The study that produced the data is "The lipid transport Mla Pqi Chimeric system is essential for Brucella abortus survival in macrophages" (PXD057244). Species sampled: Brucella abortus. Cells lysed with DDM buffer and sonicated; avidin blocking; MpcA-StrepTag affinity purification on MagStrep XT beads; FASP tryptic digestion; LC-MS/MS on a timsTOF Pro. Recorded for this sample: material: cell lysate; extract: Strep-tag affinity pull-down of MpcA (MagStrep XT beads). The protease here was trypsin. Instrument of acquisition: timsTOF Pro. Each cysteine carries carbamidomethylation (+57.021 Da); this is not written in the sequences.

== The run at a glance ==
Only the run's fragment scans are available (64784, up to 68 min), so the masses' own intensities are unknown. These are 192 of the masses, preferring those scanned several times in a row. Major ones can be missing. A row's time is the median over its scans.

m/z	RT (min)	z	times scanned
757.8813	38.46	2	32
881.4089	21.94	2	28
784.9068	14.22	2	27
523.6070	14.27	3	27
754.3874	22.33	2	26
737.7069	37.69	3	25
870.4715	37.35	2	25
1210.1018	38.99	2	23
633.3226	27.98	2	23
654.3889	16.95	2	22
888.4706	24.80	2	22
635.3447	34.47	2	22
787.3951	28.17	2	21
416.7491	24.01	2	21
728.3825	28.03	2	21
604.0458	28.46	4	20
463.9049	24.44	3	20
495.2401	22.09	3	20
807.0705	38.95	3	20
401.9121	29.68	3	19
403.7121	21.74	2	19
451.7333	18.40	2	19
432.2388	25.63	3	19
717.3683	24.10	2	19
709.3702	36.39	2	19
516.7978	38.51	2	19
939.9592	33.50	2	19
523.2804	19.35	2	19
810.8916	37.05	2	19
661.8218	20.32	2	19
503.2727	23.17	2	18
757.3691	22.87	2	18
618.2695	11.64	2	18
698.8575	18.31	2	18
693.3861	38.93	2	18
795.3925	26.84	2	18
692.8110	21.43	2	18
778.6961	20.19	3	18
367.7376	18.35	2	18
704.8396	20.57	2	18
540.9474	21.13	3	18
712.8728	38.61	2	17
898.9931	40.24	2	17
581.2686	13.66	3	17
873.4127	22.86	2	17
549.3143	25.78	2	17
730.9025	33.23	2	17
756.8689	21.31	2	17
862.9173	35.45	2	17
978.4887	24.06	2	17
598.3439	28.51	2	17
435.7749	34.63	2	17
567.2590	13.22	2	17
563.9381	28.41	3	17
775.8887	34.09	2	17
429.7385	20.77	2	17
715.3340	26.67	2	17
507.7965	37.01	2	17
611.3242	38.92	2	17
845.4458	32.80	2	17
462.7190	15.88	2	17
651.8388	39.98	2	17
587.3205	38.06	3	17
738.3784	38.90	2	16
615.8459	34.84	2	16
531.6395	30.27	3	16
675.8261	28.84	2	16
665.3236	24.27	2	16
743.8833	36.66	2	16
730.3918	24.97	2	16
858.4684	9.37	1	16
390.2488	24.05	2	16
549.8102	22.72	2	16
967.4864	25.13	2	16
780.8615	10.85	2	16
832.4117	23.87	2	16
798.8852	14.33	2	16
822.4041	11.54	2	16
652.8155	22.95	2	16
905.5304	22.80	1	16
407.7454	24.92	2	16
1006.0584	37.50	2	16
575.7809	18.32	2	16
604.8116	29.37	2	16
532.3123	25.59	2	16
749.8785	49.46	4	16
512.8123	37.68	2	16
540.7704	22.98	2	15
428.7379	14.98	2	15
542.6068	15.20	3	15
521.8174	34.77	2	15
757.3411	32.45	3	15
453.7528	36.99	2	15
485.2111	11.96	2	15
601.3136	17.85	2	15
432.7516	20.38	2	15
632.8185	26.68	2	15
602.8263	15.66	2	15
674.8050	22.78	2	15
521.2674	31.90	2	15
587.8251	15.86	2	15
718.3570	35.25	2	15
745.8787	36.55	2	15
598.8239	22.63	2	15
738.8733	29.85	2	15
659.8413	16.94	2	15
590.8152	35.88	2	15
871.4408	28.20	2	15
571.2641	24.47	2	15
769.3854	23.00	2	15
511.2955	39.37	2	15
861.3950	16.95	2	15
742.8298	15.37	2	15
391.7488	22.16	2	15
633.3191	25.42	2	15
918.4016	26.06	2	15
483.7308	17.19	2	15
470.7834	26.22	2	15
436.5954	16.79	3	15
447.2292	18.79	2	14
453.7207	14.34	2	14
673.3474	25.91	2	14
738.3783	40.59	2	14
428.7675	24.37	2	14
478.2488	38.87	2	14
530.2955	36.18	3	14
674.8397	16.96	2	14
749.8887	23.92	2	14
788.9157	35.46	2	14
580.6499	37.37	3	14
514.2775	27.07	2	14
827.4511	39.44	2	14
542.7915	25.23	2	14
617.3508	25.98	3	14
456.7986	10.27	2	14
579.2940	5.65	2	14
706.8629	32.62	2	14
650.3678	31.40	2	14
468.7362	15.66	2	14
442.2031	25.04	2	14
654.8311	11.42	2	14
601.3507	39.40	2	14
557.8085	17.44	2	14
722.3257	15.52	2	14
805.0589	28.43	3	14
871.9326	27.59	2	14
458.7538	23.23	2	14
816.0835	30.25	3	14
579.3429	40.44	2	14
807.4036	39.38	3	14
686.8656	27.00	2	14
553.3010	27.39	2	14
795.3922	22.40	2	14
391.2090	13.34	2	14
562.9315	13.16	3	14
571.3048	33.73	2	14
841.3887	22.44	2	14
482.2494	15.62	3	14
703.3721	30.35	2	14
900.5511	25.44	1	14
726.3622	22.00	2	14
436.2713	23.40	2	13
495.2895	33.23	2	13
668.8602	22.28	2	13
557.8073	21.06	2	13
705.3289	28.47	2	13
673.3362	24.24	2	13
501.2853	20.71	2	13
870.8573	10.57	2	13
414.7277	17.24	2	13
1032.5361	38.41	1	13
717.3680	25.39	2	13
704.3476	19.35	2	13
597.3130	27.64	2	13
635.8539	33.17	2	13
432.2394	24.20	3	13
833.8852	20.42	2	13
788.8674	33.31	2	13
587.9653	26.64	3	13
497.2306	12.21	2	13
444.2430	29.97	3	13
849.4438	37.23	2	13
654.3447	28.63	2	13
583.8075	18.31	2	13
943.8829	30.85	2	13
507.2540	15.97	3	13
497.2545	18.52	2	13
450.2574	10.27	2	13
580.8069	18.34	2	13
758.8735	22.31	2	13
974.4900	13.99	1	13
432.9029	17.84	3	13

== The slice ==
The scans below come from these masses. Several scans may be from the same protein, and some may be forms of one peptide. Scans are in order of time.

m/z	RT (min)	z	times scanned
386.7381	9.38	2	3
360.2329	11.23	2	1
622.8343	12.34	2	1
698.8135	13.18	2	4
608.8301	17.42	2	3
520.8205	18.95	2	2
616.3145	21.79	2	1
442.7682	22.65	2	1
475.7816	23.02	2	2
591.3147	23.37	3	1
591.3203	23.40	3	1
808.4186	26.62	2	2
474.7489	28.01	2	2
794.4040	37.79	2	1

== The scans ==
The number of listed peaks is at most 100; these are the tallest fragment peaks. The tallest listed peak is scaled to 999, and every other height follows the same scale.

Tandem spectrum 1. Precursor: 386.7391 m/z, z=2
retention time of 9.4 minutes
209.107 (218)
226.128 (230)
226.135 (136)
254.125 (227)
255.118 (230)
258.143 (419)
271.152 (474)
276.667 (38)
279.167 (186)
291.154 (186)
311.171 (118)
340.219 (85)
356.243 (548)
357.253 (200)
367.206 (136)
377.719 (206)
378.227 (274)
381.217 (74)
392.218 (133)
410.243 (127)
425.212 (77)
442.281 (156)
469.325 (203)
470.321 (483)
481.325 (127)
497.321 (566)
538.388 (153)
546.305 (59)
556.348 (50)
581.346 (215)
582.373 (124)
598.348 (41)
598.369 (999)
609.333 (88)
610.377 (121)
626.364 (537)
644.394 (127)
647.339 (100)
Assigned peaks: none made
Proposed peptide: no reliable match

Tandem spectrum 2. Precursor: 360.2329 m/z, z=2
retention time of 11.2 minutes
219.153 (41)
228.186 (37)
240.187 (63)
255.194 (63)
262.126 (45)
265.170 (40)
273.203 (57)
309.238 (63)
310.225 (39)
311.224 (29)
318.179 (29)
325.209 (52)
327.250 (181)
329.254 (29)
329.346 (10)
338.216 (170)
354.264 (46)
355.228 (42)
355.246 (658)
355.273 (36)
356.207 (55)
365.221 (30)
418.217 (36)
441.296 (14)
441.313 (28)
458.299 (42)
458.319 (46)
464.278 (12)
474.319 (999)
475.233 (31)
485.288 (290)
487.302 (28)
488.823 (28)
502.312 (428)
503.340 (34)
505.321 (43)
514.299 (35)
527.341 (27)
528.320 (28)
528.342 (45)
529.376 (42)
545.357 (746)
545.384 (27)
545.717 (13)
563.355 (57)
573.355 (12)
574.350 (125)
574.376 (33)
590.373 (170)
Assigned peaks: none made
Proposed peptide: none found

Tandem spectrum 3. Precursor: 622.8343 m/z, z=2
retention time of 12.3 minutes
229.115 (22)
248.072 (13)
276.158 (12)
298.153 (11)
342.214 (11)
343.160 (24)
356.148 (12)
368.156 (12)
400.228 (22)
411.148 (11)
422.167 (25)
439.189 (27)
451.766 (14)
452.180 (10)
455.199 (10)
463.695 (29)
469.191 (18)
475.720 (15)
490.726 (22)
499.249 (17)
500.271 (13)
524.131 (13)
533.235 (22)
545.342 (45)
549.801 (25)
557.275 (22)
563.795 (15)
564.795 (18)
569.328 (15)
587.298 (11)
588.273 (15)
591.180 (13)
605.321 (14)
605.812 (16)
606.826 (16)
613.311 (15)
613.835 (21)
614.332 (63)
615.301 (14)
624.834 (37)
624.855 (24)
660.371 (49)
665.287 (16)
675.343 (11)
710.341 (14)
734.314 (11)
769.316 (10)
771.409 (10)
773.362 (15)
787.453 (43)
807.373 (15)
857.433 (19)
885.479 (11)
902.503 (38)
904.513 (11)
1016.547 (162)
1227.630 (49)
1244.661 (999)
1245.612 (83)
Assigned peaks: {"229.115": "b2+", "342.214": "y3-NH3+", "343.160": "b3+", "439.189": "b4-H2O+", "500.271": "y9-NH3++", "545.342": "y5+", "549.801": "y10-NH3++", "613.835": "precursor-H2O++", "660.371": "y6+", "885.479": "y8-NH3+", "902.503": "y8+", "1016.547": "y9+", "1244.661": "precursor+"}
Proposed peptide: EVNNKDSVLAR (prob. 0.90)
Source protein: OmpA family protein (BruAb1_1699, Q57BG6)

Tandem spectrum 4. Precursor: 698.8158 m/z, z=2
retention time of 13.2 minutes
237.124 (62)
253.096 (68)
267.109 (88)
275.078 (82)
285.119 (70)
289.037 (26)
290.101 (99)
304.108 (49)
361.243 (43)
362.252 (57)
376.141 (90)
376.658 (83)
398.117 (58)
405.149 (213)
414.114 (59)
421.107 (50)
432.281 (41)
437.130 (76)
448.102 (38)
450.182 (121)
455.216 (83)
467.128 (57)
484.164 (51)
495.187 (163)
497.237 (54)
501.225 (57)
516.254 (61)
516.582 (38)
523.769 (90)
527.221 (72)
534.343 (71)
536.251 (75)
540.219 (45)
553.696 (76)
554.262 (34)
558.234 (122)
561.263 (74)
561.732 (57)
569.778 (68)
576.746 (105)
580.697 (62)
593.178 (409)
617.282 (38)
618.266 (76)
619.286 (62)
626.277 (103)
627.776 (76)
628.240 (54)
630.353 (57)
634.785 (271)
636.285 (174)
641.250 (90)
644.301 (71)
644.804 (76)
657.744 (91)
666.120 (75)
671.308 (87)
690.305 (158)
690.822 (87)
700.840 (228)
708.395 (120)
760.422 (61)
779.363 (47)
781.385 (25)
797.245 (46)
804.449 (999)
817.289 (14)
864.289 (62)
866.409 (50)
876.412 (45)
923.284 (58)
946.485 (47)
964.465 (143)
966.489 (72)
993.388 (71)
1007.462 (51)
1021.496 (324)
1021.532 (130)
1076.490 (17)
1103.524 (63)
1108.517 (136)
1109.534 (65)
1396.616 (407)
Assigned peaks: {"361.243": "y3+", "432.281": "y4+", "593.178": "b6+", "626.277": "y12-NH3++", "634.785": "y12++", "690.305": "precursor-NH3++", "804.449": "y8+", "864.289": "b9+", "946.485": "y9-H2O+", "964.465": "y9+", "1021.496": "y10+", "1108.517": "y11+", "1396.616": "precursor+"}
Proposed peptide: GACSGCPSSTATLK (prob. 0.99)
Source protein: NifU-related protein (BruAb1_0137, Q57FN4)

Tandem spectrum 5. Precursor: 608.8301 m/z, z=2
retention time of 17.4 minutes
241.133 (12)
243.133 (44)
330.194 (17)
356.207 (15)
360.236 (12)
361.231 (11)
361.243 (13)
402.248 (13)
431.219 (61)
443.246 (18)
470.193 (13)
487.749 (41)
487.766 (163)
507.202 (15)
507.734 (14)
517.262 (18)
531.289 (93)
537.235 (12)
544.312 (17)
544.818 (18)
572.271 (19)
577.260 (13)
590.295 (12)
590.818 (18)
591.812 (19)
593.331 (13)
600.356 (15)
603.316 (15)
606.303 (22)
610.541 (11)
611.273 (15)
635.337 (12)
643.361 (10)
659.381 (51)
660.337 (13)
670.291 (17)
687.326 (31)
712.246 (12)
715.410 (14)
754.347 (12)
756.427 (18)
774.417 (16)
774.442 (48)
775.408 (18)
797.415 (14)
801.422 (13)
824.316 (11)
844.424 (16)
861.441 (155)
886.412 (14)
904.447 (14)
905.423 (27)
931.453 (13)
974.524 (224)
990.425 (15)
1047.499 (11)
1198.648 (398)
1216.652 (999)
Assigned peaks: {"243.133": "b2+", "330.194": "y5++", "402.248": "y3+", "431.219": "y7++", "443.246": "b4+", "487.766": "y8++", "531.289": "y4+", "544.312": "y9++", "544.818": "y9++ isotope", "659.381": "y5+", "774.417": "y6+", "797.415": "b7-H2O+", "844.424": "y7-NH3+", "861.441": "y7+", "974.524": "y8+", "1216.652": "precursor+"}
Proposed peptide: EILSDKENIR (prob. 0.99)
Source protein: OmpA family protein (BruAb1_1699, Q57BG6)

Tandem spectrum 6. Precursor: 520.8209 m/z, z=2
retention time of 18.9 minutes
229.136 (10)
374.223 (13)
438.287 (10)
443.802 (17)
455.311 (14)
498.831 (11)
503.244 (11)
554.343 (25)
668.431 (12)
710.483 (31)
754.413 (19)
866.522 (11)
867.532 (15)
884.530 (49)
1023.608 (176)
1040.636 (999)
Assigned peaks: {"554.343": "b5+", "754.413": "y7-NH3+", "866.522": "b8+", "884.530": "y8+", "1040.636": "precursor+"}
Proposed peptide: RLNVALAQR (prob. 0.90)
Source protein: OmpA family protein (BruAb1_1699, Q57BG6)

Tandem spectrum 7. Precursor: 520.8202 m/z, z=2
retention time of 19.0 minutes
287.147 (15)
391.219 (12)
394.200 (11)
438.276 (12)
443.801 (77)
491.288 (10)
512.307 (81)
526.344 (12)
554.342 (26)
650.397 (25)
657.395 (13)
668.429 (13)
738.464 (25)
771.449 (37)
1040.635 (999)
Assigned peaks: {"512.307": "precursor-NH3++", "526.344": "a5+", "554.342": "b5+", "650.397": "b6-NH3+", "657.395": "y6+", "738.464": "b7+", "771.449": "y7+", "1040.635": "precursor+"}
Proposed peptide: RLNVALAQR (prob. 0.99)
Source protein: OmpA family protein (BruAb1_1699, Q57BG6)

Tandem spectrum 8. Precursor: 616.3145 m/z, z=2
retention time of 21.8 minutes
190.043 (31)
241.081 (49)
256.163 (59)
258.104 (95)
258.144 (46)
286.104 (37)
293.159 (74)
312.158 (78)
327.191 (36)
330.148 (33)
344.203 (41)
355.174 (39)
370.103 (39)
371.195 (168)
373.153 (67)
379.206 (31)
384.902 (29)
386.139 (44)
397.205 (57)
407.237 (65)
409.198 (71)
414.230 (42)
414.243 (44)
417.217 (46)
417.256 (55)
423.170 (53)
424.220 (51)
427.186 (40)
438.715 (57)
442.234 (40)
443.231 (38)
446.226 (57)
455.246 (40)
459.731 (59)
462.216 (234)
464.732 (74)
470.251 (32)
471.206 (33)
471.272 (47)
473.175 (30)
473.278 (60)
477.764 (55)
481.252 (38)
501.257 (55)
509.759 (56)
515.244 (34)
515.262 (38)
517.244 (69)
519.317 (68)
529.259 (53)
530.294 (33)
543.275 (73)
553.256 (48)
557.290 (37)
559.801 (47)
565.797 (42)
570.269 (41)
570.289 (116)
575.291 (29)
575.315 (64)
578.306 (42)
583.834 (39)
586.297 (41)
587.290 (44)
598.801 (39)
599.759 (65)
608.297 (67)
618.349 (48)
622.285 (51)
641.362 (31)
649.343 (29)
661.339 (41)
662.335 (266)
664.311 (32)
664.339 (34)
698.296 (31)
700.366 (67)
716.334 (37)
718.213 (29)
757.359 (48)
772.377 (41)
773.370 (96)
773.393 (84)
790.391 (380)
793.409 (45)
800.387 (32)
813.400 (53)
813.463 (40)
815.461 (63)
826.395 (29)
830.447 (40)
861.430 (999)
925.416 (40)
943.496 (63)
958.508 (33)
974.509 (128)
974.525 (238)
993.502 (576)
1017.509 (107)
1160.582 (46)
Assigned peaks: {"258.104": "b3+", "258.144": "y2-H2O+", "371.195": "b4+", "424.220": "b5-H2O+", "442.234": "b5+", "462.216": "y4+", "543.275": "y10-H2O++", "553.256": "b6-NH3+", "557.290": "y5-H2O+", "570.289": "b6+", "575.315": "y5+", "662.335": "y6+", "772.377": "y7-H2O+", "773.370": "y7-NH3+", "790.391": "y7+", "861.430": "y8+", "974.509": "y9+", "1160.582": "y11+"}
Proposed peptide: AGELAQSLDAEK (prob. 0.99)
Source protein: OmpA family protein (BruAb1_1699, Q57BG6)

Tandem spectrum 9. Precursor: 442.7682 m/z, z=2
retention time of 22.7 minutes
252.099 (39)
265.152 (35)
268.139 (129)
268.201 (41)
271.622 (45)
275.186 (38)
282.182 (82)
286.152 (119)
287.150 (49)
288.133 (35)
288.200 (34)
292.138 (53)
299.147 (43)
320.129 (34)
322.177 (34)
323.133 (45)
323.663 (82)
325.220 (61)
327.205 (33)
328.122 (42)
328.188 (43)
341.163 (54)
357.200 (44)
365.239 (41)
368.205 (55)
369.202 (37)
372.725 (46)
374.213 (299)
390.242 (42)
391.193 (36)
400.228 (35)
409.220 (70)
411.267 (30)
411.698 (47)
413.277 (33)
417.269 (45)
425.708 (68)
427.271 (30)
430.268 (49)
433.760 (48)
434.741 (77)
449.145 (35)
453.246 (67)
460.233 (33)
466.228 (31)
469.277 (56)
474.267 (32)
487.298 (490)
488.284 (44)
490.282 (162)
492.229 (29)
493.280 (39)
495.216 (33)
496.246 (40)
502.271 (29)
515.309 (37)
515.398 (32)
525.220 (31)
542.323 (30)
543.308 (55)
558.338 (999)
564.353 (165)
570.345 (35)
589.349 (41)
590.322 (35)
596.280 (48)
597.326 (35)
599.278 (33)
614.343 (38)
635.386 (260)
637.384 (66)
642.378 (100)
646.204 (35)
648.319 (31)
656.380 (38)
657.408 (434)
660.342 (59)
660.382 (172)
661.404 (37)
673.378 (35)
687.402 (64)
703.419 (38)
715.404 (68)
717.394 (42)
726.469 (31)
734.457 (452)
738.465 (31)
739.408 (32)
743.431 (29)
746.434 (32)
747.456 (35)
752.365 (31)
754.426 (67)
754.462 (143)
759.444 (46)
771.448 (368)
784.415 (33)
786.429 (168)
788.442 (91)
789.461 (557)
Assigned peaks: {"286.152": "y2-NH3+", "327.205": "b3+", "374.213": "y3+", "433.760": "precursor-H2O++", "487.298": "y4+", "558.338": "y5+", "564.353": "b6-H2O+", "657.408": "y6+", "754.426": "y7-NH3+", "771.448": "y7+"}
Proposed peptide: LNVALAQR (prob. 0.99)
Source protein: OmpA family protein (BruAb1_1699, Q57BG6)

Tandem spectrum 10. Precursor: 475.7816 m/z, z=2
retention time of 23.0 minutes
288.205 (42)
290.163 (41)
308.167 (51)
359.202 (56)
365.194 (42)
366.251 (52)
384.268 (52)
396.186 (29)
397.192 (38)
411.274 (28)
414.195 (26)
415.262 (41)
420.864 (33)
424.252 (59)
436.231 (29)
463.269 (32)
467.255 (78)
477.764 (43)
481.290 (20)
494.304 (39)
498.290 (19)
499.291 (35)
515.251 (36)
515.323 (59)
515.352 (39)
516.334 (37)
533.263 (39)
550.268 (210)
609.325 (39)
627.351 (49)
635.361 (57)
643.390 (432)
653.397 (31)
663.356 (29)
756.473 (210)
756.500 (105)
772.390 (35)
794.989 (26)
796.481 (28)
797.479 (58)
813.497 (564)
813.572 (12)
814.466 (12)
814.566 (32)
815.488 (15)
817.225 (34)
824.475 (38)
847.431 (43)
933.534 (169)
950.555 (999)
Assigned peaks: {"288.205": "y2+", "290.163": "b3-H2O+", "308.167": "b3+", "384.268": "y3-NH3+", "436.231": "b4+", "515.323": "y4+", "550.268": "b5+", "635.361": "a6+", "643.390": "y5+", "663.356": "b6+", "756.473": "y6+", "796.481": "y7-NH3+", "813.497": "y7+", "950.555": "precursor+"}
Proposed peptide: HGIQNLLR (prob. 0.99)
Source protein: NifU-related protein (BruAb1_0137, Q57FN4)

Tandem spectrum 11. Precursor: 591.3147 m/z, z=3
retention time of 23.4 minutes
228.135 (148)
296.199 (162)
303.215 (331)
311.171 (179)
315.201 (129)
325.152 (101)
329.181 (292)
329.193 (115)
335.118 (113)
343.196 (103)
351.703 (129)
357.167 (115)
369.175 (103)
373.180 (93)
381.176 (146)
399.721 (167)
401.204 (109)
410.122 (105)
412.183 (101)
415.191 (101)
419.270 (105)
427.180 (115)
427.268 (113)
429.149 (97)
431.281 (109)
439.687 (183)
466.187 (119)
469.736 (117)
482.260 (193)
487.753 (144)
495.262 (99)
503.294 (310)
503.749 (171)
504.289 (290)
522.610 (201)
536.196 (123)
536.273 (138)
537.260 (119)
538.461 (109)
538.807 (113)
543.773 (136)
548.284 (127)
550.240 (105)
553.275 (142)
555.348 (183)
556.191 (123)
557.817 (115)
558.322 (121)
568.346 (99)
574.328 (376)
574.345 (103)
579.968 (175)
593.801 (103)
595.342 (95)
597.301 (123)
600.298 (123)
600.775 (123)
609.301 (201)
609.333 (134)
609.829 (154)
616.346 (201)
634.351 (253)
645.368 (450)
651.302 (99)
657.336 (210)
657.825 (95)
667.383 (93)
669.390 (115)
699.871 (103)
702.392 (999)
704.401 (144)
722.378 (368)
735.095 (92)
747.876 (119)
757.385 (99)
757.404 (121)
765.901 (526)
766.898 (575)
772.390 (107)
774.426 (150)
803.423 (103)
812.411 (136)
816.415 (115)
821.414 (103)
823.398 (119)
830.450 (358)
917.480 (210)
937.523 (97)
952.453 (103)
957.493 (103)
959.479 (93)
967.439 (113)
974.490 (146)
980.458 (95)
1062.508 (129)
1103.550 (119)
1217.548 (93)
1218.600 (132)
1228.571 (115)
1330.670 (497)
Assigned peaks: {"228.135": "internal-LN", "303.215": "y2+", "311.171": "b3-H2O+", "329.181": "b3+", "351.703": "y7++", "487.753": "y11++", "503.294": "y4+", "543.773": "y12-NH3++", "555.348": "b5+", "574.328": "y5+", "600.298": "y13-H2O++", "600.775": "y13-NH3++", "609.301": "y13++", "645.368": "y6+", "657.336": "y14-NH3++", "669.390": "b6+", "702.392": "y7+", "722.378": "y15++", "757.385": "y16-NH3++", "765.901": "y16++", "821.414": "y17-NH3++", "830.450": "y9+", "917.480": "y10+", "957.493": "y11-NH3+", "974.490": "y11+", "1103.550": "y12+", "1330.670": "y14+"}
Proposed peptide: LQSLLNEGSGAGAAAEKR (prob. 0.99)
Source protein: OmpA family protein (BruAb1_1699, Q57BG6)

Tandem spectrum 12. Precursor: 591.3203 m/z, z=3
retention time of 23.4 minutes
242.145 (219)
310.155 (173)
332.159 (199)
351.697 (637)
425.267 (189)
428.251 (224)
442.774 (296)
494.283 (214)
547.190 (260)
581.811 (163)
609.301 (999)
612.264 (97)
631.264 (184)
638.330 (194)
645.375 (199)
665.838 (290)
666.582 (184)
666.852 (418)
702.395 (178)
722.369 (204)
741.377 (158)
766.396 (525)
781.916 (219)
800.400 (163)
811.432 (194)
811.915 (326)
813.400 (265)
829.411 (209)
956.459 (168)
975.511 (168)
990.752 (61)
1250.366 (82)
The same precursor as scan 11 and at about the same time. The peaks in common include scan 11's y6+, y7+, y7++, y13++ and y15++.
Assigned peaks: {"351.697": "y7++", "428.251": "internal-SLLN", "609.301": "y13++", "645.375": "y6+", "665.838": "y14++", "702.395": "y7+", "722.369": "y15++"}
Proposed peptide: LQSLLNEGSGAGAAAEKR (prob. 0.90)
Source protein: OmpA family protein (BruAb1_1699, Q57BG6)

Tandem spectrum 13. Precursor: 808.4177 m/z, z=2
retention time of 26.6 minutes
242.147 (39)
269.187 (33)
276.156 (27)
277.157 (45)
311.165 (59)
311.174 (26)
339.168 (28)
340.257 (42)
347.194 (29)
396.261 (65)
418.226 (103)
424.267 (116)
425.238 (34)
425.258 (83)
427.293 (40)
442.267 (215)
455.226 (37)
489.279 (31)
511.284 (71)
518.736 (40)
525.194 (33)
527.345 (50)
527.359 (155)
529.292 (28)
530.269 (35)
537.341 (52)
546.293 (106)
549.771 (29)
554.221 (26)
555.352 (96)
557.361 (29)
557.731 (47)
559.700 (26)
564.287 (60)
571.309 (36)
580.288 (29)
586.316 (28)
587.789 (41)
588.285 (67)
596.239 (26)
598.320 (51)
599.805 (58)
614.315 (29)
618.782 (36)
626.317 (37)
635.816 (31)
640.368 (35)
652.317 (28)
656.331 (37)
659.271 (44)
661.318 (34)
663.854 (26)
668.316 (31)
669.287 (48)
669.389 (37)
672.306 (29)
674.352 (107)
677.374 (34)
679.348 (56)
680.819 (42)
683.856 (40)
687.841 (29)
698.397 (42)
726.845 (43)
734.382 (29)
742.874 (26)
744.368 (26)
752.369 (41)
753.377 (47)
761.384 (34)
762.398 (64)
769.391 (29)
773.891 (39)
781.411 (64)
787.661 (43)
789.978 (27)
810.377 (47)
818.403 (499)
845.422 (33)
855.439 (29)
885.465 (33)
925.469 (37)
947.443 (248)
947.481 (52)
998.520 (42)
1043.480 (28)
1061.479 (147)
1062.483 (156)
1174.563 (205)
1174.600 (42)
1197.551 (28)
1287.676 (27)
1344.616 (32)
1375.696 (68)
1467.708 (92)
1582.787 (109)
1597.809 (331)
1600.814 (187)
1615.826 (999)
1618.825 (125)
Against scan 11, the neutral mass is about 156.10 Da lighter. Recurring here: scan 11's b5+ and b6+. Moved by the same mass: that scan's y4+ to 347.194 (y3+ here), y5+ to 418.226 (y4+ here), y7+ to 546.293 (y6+ here), y9+ to 674.352 (y8+ here), y10+ to 761.384 (y9+ here).
Assigned peaks: {"242.147": "b2+", "276.156": "y2+", "311.174": "b3-H2O+", "347.194": "y3+", "418.226": "y4+", "425.238": "b4-NH3+", "442.267": "b4+", "527.359": "a5+", "537.341": "b5-H2O+", "546.293": "y6+", "555.352": "b5+", "587.789": "y13++", "635.816": "y14-NH3++", "656.331": "y8-H2O+", "669.389": "b6+", "674.352": "y8+", "687.841": "y15++", "742.874": "y16-H2O++", "761.384": "y9+", "781.411": "b7-NH3+", "818.403": "y10+", "925.469": "b9-NH3+", "947.443": "y11+", "1043.480": "y12-H2O+", "1061.479": "y12+", "1062.483": "y12+ isotope", "1174.563": "y13+", "1287.676": "y14+", "1615.826": "precursor+"}
Proposed peptide: LQSLLNEGSGAGAAAEK (prob. 0.99)
Source protein: OmpA family protein (BruAb1_1699, Q57BG6)

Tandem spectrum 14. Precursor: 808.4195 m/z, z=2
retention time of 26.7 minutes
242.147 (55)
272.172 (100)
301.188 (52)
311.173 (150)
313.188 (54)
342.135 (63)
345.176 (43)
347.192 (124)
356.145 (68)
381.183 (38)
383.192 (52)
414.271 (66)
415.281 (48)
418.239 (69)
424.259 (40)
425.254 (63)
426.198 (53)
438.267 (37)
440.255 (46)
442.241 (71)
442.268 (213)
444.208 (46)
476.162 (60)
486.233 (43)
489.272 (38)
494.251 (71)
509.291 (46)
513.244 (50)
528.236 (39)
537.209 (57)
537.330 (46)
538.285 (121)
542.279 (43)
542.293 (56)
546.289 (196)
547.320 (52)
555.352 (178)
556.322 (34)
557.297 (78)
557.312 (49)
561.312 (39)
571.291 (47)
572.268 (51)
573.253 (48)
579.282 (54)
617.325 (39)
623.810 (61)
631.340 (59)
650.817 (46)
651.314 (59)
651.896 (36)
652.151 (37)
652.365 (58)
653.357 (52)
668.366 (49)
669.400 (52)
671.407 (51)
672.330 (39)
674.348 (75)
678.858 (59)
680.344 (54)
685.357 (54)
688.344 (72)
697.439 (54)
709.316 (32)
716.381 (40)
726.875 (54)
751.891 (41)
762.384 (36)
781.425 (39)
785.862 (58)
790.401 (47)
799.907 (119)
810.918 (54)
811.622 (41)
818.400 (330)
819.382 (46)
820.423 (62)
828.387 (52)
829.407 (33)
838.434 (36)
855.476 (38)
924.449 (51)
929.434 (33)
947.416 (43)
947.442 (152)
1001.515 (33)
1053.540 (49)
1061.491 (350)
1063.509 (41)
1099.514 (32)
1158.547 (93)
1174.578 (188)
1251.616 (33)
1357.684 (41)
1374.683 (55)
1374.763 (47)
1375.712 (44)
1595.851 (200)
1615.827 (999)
Same precursor as scan 13 and at about the same time. The peaks in common include scan 13's b6+, y3+, y6+, y8+, y10+, y11+, y12+ and y13+.
Assigned peaks: {"242.147": "b2+", "301.188": "a3+", "311.173": "b3-H2O+", "347.192": "y3+", "414.271": "a4+", "424.259": "b4-H2O+", "442.268": "b4+", "489.272": "y5+", "537.330": "b5-H2O+", "546.289": "y6+", "555.352": "b5+", "579.282": "y13-NH3++", "617.325": "y7+", "652.365": "b6-NH3+", "669.400": "b6+", "674.348": "y8+", "781.425": "b7-NH3+", "799.907": "precursor-NH3++", "818.400": "y10+", "838.434": "b8-NH3+", "929.434": "y11-H2O+", "947.442": "y11+", "1053.540": "b11-NH3+", "1061.491": "y12+", "1174.578": "y13+", "1251.616": "b14-H2O+", "1357.684": "y15-NH3+", "1374.683": "y15+", "1615.827": "precursor+"}
Proposed peptide: LQSLLNEGSGAGAAAEK (prob. 0.99)
Source protein: OmpA family protein (BruAb1_1699, Q57BG6)

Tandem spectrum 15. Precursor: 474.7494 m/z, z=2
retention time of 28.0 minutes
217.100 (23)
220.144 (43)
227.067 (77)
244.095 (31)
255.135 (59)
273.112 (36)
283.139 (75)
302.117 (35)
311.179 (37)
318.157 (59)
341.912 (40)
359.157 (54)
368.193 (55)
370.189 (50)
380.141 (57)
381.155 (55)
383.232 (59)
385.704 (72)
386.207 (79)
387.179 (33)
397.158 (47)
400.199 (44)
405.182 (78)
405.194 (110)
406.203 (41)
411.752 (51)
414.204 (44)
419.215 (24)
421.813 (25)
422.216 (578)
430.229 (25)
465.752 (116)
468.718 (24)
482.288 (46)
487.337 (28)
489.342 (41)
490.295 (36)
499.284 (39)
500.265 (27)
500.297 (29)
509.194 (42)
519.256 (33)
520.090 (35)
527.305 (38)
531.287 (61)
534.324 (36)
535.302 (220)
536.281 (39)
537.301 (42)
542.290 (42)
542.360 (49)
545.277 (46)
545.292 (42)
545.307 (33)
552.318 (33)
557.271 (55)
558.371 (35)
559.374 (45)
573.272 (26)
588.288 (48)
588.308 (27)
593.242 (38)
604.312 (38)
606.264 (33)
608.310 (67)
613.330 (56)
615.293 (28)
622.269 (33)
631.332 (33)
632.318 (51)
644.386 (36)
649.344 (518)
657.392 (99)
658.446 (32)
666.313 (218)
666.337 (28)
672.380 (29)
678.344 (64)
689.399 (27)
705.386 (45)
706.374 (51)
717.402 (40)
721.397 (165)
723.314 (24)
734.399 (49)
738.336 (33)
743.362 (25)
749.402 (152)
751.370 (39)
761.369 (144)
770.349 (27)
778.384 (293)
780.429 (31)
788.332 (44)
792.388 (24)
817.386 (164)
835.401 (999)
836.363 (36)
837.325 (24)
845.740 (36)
Assigned peaks: none made
Proposed peptide: unassigned

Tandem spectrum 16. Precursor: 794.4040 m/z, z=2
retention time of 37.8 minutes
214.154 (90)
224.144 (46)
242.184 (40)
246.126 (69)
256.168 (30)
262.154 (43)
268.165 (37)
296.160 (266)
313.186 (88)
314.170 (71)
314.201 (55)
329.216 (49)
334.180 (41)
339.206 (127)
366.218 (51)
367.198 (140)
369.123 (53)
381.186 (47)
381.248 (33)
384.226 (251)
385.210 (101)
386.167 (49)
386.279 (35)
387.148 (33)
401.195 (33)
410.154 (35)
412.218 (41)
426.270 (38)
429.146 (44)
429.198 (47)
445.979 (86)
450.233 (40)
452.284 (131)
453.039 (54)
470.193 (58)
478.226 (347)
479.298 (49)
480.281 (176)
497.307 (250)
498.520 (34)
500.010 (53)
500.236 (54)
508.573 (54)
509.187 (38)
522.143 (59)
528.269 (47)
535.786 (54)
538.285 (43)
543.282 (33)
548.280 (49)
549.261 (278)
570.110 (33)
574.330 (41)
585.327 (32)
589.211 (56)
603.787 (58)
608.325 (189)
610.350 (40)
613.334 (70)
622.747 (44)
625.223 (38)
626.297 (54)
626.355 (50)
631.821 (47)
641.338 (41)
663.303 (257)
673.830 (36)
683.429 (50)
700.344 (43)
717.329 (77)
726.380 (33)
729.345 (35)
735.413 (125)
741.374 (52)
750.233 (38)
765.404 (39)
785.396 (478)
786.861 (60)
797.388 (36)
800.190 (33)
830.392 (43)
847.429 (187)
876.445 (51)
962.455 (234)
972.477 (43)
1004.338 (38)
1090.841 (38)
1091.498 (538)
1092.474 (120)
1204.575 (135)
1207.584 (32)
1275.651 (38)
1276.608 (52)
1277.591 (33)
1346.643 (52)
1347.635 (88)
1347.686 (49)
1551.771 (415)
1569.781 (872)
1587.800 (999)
Assigned peaks: {"214.154": "a2+", "262.154": "y2+", "296.160": "b3-NH3+", "313.186": "b3+", "314.170": "internal-ALE", "366.218": "b4-H2O+", "367.198": "b4-NH3+", "384.226": "b4+", "385.210": "internal-AALE", "429.198": "internal-ALED", "478.226": "y4+", "479.298": "b5-H2O+", "480.281": "b5-NH3+", "497.307": "b5+", "549.261": "y5+", "626.355": "b6+", "663.303": "y6+", "673.830": "y13++", "741.374": "b7+", "785.396": "precursor-H2O++", "830.392": "y8-NH3+", "847.429": "y8+", "962.455": "y9+", "1091.498": "y10+", "1204.575": "y11+", "1346.643": "y13+", "1587.800": "precursor+"}
Proposed peptide: QIAALEDALNASESR (prob. 0.99)
Source protein: OmpA family protein (BruAb1_1699, Q57BG6)

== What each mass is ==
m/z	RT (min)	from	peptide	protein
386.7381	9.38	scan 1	unlabelled	-
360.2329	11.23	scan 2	unlabelled	-
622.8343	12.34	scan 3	EVNNKDSVLAR	OmpA family protein (Q57BG6)
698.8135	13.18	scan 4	GACSGCPSSTATLK	NifU-related protein (Q57FN4)
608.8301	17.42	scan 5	EILSDKENIR	OmpA family protein (Q57BG6)
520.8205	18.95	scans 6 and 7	RLNVALAQR	OmpA family protein (Q57BG6)
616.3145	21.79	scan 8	AGELAQSLDAEK	OmpA family protein (Q57BG6)
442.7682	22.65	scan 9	LNVALAQR	OmpA family protein (Q57BG6)
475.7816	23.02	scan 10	HGIQNLLR	NifU-related protein (Q57FN4)
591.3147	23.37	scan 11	LQSLLNEGSGAGAAAEKR	OmpA family protein (Q57BG6)
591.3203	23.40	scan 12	LQSLLNEGSGAGAAAEKR	OmpA family protein (Q57BG6)
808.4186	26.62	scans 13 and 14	LQSLLNEGSGAGAAAEK	OmpA family protein (Q57BG6)
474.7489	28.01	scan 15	unlabelled	-
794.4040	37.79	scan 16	QIAALEDALNASESR	OmpA family protein (Q57BG6)

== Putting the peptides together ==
- Scans 3, 5, 6, 7, 8, 9, 11, 12, 13, 14 and 16: 8 peptides of OmpA family protein (BruAb1_1699, Q57BG6). These scans cover residues 47-57, 100-129, 152-166, 180-188 and 205-214 of its 343 residues.
- Scans 4 and 10: 2 peptides of NifU-related protein (BruAb1_0137, Q57FN4). These scans cover residues 157-178 of its 190 residues.